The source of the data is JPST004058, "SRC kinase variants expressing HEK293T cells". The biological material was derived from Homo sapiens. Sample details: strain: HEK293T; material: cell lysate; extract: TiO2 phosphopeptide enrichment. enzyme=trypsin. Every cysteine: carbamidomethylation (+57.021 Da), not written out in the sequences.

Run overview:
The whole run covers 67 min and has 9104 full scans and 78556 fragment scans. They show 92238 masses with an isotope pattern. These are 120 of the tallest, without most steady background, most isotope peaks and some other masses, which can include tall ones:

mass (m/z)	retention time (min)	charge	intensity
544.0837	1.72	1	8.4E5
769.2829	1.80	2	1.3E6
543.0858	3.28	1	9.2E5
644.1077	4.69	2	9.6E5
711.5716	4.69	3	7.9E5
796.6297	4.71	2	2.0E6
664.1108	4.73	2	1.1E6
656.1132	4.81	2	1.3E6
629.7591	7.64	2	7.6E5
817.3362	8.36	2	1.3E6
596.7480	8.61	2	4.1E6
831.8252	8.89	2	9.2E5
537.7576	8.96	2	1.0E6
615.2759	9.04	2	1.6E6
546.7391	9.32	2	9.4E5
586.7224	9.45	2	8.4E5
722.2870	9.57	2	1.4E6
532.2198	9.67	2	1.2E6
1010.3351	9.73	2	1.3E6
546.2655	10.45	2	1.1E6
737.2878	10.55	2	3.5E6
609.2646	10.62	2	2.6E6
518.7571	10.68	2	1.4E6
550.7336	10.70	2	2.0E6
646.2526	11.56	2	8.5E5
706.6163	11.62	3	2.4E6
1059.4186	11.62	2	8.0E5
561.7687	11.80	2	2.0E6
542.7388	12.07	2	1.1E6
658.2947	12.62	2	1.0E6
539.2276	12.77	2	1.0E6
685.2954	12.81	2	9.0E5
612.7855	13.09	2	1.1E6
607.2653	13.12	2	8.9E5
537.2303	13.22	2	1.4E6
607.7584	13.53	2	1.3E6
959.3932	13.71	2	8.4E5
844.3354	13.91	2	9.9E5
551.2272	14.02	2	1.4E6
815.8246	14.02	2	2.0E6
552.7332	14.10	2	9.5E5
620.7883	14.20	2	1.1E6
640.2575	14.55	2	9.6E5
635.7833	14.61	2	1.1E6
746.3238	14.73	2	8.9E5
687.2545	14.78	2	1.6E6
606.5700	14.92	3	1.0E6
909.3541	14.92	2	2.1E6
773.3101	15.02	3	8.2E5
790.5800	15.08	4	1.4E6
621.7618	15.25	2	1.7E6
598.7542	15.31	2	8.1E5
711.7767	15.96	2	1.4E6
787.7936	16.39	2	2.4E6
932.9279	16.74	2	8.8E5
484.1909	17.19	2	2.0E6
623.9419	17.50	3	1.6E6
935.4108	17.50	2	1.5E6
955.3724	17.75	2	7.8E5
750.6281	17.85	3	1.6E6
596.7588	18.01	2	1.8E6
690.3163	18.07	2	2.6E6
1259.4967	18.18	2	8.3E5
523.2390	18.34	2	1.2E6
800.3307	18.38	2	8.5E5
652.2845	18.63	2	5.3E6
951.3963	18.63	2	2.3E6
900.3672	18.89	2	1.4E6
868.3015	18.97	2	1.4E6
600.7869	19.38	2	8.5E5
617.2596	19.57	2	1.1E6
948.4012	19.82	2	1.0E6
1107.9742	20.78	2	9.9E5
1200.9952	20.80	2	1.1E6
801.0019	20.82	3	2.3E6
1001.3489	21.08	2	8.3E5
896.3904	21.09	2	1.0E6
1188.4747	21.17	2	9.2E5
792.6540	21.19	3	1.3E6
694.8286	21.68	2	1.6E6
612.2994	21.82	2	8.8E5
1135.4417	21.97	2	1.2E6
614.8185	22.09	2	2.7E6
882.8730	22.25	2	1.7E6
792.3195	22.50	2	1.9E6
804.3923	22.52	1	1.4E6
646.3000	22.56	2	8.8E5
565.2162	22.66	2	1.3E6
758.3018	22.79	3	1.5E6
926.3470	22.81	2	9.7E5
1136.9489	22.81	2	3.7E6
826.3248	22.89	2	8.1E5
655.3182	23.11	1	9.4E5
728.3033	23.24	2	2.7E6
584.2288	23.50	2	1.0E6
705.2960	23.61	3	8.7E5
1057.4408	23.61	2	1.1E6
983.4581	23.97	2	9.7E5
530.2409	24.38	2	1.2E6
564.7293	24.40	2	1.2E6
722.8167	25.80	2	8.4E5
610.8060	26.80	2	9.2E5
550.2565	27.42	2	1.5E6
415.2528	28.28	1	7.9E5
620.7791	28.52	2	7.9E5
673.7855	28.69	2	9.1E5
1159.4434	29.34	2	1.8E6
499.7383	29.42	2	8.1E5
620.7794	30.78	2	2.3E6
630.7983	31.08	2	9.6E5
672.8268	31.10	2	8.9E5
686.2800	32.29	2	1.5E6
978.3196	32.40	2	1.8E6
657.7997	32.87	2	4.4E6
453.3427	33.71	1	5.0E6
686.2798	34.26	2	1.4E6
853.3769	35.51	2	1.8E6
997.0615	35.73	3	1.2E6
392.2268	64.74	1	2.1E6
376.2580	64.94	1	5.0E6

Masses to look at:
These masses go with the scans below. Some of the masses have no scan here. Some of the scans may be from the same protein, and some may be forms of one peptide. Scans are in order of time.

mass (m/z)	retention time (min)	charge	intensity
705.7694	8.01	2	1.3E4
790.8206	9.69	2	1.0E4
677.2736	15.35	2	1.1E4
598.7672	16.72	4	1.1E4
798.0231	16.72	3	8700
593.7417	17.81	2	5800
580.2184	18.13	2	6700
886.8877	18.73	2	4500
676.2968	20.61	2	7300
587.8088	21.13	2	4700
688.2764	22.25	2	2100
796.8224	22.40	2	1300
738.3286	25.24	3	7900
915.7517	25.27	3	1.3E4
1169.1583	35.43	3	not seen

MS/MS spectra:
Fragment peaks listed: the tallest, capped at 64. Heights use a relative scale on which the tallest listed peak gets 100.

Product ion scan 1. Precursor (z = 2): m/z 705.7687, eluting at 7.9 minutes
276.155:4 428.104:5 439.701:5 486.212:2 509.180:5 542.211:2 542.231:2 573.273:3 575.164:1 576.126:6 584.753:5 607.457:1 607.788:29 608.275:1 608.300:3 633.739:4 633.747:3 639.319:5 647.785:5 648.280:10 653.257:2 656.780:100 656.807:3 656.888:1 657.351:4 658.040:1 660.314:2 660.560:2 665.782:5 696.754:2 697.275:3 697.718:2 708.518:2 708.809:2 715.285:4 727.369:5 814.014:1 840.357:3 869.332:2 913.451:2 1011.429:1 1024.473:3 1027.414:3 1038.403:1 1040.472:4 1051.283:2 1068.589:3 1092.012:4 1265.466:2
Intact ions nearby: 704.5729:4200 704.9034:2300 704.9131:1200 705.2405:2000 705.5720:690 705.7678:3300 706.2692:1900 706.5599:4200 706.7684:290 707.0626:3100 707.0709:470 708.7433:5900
Peptide: SGS[Phospho]QGRTDS[Phospho]VEK (confidence 0.45); SGSQGRT[Phospho]DS[Phospho]VEK (confidence 0.30); SGS[Phospho]QGRT[Phospho]DSVEK (confidence 0.10)
The site of the modification is ambiguous.
Protein: Pre-mRNA-splicing factor 38B (PRPF38B, Q5VTL8)
Annotation (first sequence):
656.780	p-H3PO4++
584.753	y10-H3PO4++
276.155	y2
633.739	y10++
486.212	y8++
542.231	y4
653.257	y11-H2O++
696.754	p-H2O++
660.314	y6-H3PO4

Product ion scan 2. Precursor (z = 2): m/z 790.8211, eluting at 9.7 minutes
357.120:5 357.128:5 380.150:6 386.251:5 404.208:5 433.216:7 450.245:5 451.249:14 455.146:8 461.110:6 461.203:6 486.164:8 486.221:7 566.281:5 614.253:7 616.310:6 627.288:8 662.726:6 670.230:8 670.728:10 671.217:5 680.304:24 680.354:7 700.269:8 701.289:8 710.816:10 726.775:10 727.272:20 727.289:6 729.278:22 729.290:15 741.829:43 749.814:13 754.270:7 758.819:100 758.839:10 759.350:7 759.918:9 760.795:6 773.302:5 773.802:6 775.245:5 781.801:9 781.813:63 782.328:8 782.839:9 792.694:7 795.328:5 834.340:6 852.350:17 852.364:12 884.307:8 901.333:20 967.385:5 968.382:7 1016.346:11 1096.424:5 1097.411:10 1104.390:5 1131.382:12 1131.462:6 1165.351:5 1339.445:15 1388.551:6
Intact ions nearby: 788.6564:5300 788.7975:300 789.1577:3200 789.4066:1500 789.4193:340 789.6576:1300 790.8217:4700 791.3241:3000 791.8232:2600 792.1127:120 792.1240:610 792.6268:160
Peptide: KIY[Phospho]EDGDDDM[Oxidation]KR (confidence 0.99)
Protein: Calcyclin-binding protein (CACYBP, Q9HB71)
Annotation:
758.819	p-CH4SO++
781.813	p-H2O++
741.829	p-H3PO4++
680.304	y5
901.333	b7
852.350	y7
729.290	b5
1339.445	y10
1131.382	b9
1016.346	b8
726.775	y11++
670.728	y10++ 13C
701.289	a5
884.307	b7-NH3
486.164	internal IY[Phospho]E
670.230	y10++
614.253	b4
433.216	y3-NH3
834.340	y7-H2O
386.251	y3-CH4SO
967.385	y8
1096.424	y9
450.245	y3
795.328	y6

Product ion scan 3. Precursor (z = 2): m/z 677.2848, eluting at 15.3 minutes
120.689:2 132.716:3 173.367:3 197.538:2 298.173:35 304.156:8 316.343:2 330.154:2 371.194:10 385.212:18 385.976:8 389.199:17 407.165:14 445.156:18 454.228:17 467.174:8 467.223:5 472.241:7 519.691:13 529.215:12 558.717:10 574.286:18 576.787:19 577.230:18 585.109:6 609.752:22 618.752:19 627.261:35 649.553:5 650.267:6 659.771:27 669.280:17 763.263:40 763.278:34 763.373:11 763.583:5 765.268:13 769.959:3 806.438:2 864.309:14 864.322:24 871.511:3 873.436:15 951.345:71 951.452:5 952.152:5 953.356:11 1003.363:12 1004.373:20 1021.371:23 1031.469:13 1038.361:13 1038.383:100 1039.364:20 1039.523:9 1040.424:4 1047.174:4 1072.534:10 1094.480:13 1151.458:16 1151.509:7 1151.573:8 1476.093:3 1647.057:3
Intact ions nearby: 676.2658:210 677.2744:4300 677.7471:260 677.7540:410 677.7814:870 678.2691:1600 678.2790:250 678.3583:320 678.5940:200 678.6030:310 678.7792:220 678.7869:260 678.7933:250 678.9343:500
Peptide: TTISSTSEY[Phospho]ER (confidence 0.99)
Protein: Transcription factor TFIIIB component B'' homolog (BDP1, A6H8Y1)
Annotation:
1038.383	y8
951.345	y7
763.263	y5
298.173	b3-H2O
385.212	b4-H2O
1151.458	y9
864.309	y6
519.691	y8++
304.156	y2
467.174	y7-H2O++
472.241	b5-H2O

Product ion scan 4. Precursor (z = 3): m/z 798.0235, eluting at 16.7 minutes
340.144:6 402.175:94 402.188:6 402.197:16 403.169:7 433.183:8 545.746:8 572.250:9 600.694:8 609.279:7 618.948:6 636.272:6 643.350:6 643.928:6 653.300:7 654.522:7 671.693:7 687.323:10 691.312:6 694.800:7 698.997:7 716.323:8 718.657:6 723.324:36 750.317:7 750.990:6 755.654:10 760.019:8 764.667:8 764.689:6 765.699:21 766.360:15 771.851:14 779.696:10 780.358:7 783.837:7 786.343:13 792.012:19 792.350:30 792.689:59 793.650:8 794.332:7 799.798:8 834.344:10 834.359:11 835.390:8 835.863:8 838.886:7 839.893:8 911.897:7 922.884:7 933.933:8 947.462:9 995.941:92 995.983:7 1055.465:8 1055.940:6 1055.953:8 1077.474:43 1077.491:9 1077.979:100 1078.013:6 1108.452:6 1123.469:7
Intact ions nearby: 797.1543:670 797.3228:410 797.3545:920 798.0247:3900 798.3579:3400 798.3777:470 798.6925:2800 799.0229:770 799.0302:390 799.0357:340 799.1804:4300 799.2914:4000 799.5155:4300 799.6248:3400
Peptide: THYPAQQGEYQTHQPVY[Phospho]HK (confidence 0.85); THYPAQQGEY[Phospho]QTHQPVYHK (confidence 0.05)
The site of the modification is ambiguous.
Protein: BAG family molecular chaperone regulator 3 (BAG3, O95817)
Annotation (first sequence):
1077.979	y17++ 13C
402.175	b3
995.941	y16++
792.689	p-NH3+++ 13C
1077.474	y17++
723.324	y5
792.350	p-NH3+++
792.012	p-H2O+++
834.359	y6-NH3
1123.469	b18++
911.897	y14++
609.279	y9++
783.837	y12++

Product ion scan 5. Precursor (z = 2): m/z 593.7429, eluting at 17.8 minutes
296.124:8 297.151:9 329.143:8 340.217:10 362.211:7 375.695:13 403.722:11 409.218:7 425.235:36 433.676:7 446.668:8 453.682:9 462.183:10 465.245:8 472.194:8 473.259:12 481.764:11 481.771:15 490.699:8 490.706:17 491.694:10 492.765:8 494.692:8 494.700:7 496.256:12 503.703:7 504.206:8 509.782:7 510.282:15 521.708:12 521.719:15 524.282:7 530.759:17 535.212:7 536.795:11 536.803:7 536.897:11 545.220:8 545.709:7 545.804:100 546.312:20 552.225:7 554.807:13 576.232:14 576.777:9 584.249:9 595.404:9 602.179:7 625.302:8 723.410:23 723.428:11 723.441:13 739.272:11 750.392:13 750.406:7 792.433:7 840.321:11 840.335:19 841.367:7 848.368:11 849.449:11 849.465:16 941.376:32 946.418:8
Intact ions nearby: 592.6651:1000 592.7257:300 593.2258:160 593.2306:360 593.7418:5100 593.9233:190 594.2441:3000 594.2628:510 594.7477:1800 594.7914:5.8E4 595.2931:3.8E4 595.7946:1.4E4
Peptide: GSTTTY[Phospho]SSFR (confidence 0.90)
Protein: Transcription factor TFIIIB component B'' homolog (BDP1, A6H8Y1)
Annotation:
941.376	y7
840.335	y6
521.719	y8++
496.256	y4
739.272	y5
462.183	y7-H2O++
329.143	b4-H2O
409.218	y3

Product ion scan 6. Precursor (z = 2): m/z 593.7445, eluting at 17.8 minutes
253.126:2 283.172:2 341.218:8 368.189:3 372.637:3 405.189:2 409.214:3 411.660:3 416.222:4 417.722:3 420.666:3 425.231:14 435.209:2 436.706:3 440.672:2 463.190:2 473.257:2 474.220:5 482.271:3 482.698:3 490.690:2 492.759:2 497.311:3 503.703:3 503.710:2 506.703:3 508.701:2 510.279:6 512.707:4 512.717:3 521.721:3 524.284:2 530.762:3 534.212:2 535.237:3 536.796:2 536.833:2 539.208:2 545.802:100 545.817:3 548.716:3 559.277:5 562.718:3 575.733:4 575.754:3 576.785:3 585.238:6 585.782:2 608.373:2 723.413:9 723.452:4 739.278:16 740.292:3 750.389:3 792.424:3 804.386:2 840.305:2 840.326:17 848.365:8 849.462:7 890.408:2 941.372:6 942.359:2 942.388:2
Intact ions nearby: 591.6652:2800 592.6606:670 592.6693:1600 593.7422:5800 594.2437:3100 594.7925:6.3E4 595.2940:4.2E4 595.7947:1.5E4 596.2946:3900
The same precursor as scan 5 and at about the same time. Shared peaks include that scan's y3, y5, y6 and y7.
Peptide: GSTTTY[Phospho]SSFR (confidence 0.95)
Protein: Transcription factor TFIIIB component B'' homolog (BDP1, A6H8Y1)
Annotation:
840.326	y6
739.278	y5
941.372	y7
512.707	y8-H2O++
409.214	y3
411.660	y6-H2O++
420.666	y6++

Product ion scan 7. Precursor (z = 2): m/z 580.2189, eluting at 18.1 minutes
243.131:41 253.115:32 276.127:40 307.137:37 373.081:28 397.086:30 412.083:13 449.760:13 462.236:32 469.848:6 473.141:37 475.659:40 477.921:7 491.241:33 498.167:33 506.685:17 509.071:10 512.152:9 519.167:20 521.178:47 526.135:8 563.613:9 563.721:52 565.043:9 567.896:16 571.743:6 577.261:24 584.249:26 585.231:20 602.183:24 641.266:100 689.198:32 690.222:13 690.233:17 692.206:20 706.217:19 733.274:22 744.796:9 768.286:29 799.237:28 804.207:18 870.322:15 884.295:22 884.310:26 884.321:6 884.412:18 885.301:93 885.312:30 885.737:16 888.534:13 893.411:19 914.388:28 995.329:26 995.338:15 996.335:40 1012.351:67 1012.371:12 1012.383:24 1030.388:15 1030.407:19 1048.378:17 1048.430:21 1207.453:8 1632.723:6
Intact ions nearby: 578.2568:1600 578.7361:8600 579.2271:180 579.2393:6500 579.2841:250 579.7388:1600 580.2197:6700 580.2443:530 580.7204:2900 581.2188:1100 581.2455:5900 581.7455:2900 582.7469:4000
Peptide: FQY[Phospho]GNYCK (confidence 0.99)
Protein: 7SK snRNA methylphosphate capping enzyme (MEPCE, Q7L2J0)
Annotation:
641.266	y5
1012.351	y7
498.167	y7-NH3++
995.329	b7-H2O
584.249	y4
884.295	y6
519.167	b3
506.685	y7++
690.233	b5

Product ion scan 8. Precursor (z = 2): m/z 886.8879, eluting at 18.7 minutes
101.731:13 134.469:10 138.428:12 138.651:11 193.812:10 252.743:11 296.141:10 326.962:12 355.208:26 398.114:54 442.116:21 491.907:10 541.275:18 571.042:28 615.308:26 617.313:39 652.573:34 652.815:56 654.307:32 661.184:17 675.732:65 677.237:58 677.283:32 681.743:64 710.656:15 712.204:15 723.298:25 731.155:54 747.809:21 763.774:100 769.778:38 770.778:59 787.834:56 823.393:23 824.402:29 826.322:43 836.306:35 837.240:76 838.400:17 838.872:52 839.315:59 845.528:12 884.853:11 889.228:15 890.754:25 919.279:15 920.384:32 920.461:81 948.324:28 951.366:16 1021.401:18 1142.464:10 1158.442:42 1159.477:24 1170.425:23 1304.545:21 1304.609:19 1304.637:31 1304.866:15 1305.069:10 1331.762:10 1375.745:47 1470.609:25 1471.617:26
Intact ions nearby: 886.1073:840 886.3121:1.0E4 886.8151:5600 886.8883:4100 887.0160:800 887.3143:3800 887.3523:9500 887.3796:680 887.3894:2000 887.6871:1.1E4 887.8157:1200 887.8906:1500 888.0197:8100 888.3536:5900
Peptide: PY[Phospho]GAGPTEPAHPVDER (confidence 0.50)
Protein: Fidgetin-like protein 1 (FIGNL1, Q6PIW4), if the peptide is right
Annotation:
920.461	y8
652.815	y12++
398.114	b3
1158.442	b11
615.308	y5
823.393	y7
1304.609	y12
1021.401	b10

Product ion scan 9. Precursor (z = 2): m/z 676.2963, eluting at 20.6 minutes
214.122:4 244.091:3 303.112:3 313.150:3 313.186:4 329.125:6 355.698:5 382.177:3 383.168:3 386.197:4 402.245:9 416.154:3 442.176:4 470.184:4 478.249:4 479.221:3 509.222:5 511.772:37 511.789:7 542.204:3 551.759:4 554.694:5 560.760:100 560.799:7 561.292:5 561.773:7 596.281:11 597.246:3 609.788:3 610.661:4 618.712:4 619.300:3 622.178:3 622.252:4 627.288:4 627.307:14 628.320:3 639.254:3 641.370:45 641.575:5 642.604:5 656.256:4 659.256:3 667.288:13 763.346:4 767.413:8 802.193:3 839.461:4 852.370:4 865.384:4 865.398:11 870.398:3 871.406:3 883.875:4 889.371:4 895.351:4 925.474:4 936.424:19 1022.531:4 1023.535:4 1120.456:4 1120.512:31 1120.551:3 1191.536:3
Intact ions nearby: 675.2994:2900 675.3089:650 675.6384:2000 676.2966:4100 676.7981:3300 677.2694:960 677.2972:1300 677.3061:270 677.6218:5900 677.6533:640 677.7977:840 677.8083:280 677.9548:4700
Peptide: CAPSAGS[Phospho]PAAAVGR (confidence 0.99)
Protein: 7SK snRNA methylphosphate capping enzyme (MEPCE, Q7L2J0)
Annotation:
560.760	y12++
641.370	y7
511.772	y12-H3PO4++
1120.512	y12
936.424	y10
627.307	p-H3PO4++
667.288	p-H2O++
596.281	y13++
865.398	y9
402.245	y4
767.413	y9-H3PO4
329.125	b3
355.698	y8-H3PO4++
1023.535	y12-H3PO4 13C
313.186	internal AAAV
852.370	b10-H3PO4
925.474	y11-H3PO4
551.759	y12-H2O++
1022.531	y12-H3PO4
1120.456	b12
416.154	b4
1191.536	y13
313.150	internal PSAG

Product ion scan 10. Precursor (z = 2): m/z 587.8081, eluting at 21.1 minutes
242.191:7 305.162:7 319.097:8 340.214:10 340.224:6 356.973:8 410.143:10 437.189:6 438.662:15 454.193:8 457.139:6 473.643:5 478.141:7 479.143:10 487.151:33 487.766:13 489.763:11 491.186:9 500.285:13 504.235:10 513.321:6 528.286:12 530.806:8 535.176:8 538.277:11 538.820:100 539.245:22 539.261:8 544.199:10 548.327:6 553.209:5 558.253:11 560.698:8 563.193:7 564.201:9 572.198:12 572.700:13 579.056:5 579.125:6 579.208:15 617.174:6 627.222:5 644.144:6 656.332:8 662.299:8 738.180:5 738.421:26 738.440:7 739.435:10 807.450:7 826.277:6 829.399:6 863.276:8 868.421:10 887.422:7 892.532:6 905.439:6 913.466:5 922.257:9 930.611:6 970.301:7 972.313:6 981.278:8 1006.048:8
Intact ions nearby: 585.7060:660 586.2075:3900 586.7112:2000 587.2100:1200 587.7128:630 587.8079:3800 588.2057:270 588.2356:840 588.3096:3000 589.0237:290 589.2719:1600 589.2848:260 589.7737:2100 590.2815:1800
Peptide: RLS[Phospho]PQPQIR (confidence 0.99)
Protein: Coiled-coil domain-containing protein 14 (CCDC14, Q49A88)
Annotation:
538.820	p-H3PO4++
738.421	y6
662.299	b5
887.422	b7
807.450	y7-H3PO4
513.321	y4
437.189	b3
905.439	y7

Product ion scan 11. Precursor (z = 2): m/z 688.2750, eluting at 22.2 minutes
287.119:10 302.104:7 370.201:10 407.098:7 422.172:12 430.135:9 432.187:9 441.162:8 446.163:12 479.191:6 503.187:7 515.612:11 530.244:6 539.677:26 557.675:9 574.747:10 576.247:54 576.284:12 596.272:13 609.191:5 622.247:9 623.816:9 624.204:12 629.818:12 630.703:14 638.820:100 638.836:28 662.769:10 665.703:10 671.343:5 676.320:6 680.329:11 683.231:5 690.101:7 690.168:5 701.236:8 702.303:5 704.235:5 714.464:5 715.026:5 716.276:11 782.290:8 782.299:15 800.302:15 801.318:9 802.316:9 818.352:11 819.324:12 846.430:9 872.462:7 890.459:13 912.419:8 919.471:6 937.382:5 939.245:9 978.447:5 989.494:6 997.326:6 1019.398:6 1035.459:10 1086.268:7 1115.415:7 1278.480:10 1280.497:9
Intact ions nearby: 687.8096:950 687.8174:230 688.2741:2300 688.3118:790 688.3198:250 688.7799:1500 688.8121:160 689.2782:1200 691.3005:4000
Peptide: PY[Phospho]VCTVPGCDK (confidence 0.99)
Protein: Zinc finger protein 143 (ZNF143, P52747)
Annotation:
576.247	y5
800.302	b6
422.172	y3
1035.459	y9
1278.480	y10
782.290	b6-H2O
701.236	b5
479.191	y4
683.231	b5-H2O

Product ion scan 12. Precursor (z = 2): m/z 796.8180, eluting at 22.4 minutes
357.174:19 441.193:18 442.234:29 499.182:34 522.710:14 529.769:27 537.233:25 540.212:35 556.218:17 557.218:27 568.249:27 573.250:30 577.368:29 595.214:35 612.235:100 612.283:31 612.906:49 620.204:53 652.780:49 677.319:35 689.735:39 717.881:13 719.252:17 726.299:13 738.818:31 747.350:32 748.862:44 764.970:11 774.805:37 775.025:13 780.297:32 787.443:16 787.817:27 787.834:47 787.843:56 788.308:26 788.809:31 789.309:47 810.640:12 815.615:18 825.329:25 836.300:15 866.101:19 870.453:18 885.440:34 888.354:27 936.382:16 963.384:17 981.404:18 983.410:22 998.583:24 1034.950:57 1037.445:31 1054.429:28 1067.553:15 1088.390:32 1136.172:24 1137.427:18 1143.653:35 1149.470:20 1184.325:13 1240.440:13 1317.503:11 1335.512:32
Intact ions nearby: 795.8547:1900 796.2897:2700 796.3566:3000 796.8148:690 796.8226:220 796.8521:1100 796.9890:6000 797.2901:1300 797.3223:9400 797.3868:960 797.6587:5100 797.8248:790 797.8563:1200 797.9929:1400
Peptide: QEVTDMNYPS[Phospho]NKS (confidence 0.70); QEVTDMNYPSNKS[Phospho] (confidence 0.25)
The site of the modification is ambiguous.
Protein: NAD-dependent protein deacetylase sirtuin-1 (SIRT1, Q96EB6)
Annotation (first sequence):
612.235	y5
789.309	p-NH3++ 13C2
595.214	y5-NH3
677.319	y6-H3PO4
1335.512	y11
788.809	p-NH3++ 13C
1037.445	y9-H3PO4
573.250	b5
787.817	p-H2O++
788.308	p-NH3++
357.174	b3
441.193	b4-NH3
981.404	b8
963.384	b8-H2O
556.218	b5-NH3
1317.503	y11-H2O

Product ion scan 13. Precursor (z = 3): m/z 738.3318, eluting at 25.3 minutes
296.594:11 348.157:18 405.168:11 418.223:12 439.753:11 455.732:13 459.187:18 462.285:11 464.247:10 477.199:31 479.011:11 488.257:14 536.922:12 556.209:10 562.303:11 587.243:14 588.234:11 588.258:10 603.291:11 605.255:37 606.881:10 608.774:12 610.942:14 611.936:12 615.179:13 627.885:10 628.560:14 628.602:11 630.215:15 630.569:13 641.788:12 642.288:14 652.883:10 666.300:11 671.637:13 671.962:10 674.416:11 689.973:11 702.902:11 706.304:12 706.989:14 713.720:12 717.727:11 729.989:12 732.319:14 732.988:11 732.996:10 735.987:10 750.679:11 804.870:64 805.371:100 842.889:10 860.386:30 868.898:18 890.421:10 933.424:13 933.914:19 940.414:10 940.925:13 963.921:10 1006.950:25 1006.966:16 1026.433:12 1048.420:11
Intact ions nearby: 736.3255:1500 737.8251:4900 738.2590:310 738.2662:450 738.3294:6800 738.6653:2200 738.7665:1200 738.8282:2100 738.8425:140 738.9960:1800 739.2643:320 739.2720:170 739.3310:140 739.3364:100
Peptide: EAFEQPQTSST[Phospho]PPRDLDSK (confidence 0.45); EAFEQPQTSS[Phospho]TPPRDLDSK (confidence 0.25); EAFEQPQTS[Phospho]STPPRDLDSK (confidence 0.15)
The site of the modification is ambiguous.
Protein: Dual specificity mitogen-activated protein kinase kinase 6 (MAP2K6, P52564)
Annotation (first sequence):
805.371	y14++ 13C
804.870	y14++
605.255	b5
477.199	b4
860.386	y15-NH3++
1006.950	y17++
868.898	y15++
459.187	b4-H2O
348.157	b3
642.288	y11++ 13C
587.243	b5-H2O
732.319	p-H2O+++
933.424	y16++
455.732	y8-NH3++
671.637	y17+++
641.788	y11++
588.234	b5-NH3
464.247	y8++

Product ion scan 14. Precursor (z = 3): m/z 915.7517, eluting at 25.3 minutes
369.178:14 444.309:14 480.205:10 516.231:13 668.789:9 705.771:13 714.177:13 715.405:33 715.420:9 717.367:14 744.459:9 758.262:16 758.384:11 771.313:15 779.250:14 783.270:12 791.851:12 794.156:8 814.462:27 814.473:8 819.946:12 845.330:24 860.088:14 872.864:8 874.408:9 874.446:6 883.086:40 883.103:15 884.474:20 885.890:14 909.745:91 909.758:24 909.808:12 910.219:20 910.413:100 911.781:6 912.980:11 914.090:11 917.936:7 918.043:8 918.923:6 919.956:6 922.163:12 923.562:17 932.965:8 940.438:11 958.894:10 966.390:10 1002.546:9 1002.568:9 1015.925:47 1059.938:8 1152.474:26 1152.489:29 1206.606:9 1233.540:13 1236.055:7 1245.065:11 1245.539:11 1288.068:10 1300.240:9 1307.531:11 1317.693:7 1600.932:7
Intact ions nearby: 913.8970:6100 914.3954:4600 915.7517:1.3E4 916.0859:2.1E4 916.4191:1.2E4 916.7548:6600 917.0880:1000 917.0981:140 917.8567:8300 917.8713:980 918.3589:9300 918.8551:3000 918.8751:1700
Peptide: EKEEETKTS[Phospho]NGDLSDSTVSADPVVK (confidence 0.45); EKEEETKTSNGDLS[Phospho]DSTVSADPVVK (confidence 0.20); EKEEETKT[Phospho]SNGDLSDSTVSADPVVK (confidence 0.15); EKEEET[Phospho]KTSNGDLSDSTVSADPVVK (confidence 0.05)
The site of the modification is ambiguous.
Protein: WASH complex subunit 4 (WASHC4, Q2M389)
Annotation (first sequence):
909.745	p-H2O+++
1015.925	b18++
883.086	p-H3PO4+++
715.405	y7
814.462	y8
1152.474	b21++
771.313	b13++
369.178	b3-H2O
885.890	y17++
516.231	b4
705.771	b12-H2O++
966.390	b17++
874.408	b7
1002.546	y10
1236.055	y23-NH3++
1317.693	y13

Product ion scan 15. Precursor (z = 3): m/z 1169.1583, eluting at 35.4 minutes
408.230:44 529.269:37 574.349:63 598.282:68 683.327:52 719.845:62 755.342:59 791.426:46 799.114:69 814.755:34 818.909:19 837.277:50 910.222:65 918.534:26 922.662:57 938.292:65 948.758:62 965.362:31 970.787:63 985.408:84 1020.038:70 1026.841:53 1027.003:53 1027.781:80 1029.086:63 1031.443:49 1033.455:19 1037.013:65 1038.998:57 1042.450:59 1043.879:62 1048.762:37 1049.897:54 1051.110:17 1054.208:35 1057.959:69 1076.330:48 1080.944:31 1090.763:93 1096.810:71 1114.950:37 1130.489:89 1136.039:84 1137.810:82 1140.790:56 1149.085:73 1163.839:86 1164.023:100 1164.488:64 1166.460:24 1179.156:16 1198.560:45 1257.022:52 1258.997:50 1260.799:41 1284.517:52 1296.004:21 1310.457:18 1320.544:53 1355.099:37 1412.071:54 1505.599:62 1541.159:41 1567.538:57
Peptide: [Gln->pyro-Glu]-QVLTAPGS[Phospho]AGQPRSEDEDS[Phospho]LEEAGSPAPGPCPR (confidence 0.10); [Gln->pyro-Glu]-QVLTAPGS[Phospho]AGQPRS[Phospho]EDEDSLEEAGSPAPGPCPR (confidence 0.10); [Gln->pyro-Glu]-QVLTAPGS[Phospho]AGQPRSEDEDSLEEAGS[Phospho]PAPGPCPR (confidence 0.10); [Gln->pyro-Glu]-QVLTAPGSAGQPRS[Phospho]EDEDS[Phospho]LEEAGSPAPGPCPR (confidence 0.05)
The site of the modification is ambiguous.
Protein: Kelch domain-containing protein 4 (KLHDC4, Q8TBB5), if the peptide is right
Annotation (first sequence):
598.282	y12++
1505.599	y28++
1042.450	b20-H3PO4++
1412.071	b27++
1284.517	b24++
683.327	y6

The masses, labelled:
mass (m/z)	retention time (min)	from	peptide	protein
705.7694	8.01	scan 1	SGS[Phospho]QGRTDS[Phospho]VEK (site uncertain)	PRPF38B
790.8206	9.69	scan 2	KIY[Phospho]EDGDDDM[Oxidation]KR	CACYBP
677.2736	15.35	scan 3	TTISSTSEY[Phospho]ER	BDP1
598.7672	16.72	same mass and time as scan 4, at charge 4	THYPAQQGEYQTHQPVY[Phospho]HK (site uncertain)	BAG3
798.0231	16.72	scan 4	THYPAQQGEYQTHQPVY[Phospho]HK (site uncertain)	BAG3
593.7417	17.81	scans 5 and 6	GSTTTY[Phospho]SSFR	BDP1
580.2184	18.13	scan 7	FQY[Phospho]GNYCK	MEPCE
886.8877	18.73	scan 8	PY[Phospho]GAGPTEPAHPVDER (only a guess)	FIGNL1, if the peptide is right
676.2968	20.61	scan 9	CAPSAGS[Phospho]PAAAVGR	MEPCE
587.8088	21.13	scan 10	RLS[Phospho]PQPQIR	CCDC14
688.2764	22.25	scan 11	PY[Phospho]VCTVPGCDK	ZNF143
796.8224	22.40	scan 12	QEVTDMNYPS[Phospho]NKS (site uncertain)	SIRT1
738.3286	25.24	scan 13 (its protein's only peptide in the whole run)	EAFEQPQTSST[Phospho]PPRDLDSK (site uncertain)	MAP2K6 (rests on one peptide)
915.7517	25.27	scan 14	EKEEETKTS[Phospho]NGDLSDSTVSADPVVK (site uncertain)	WASHC4
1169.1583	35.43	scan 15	[Gln->pyro-Glu]-QVLTAPGS[Phospho]AGQPRSEDEDS[Phospho]LEEAGSPAPGPCPR (only a guess)	KLHDC4, if the peptide is right

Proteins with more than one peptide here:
- Scans 3, 5 and 6: 2 peptides of Transcription factor TFIIIB component B'' homolog (BDP1, A6H8Y1). These scans cover residues 286-295 and 1815-1825 of its 2624 residues.
- Scans 7 and 9: 2 peptides of 7SK snRNA methylphosphate capping enzyme (MEPCE, Q7L2J0). These scans cover residues 54-67 and 413-420 of its 689 residues.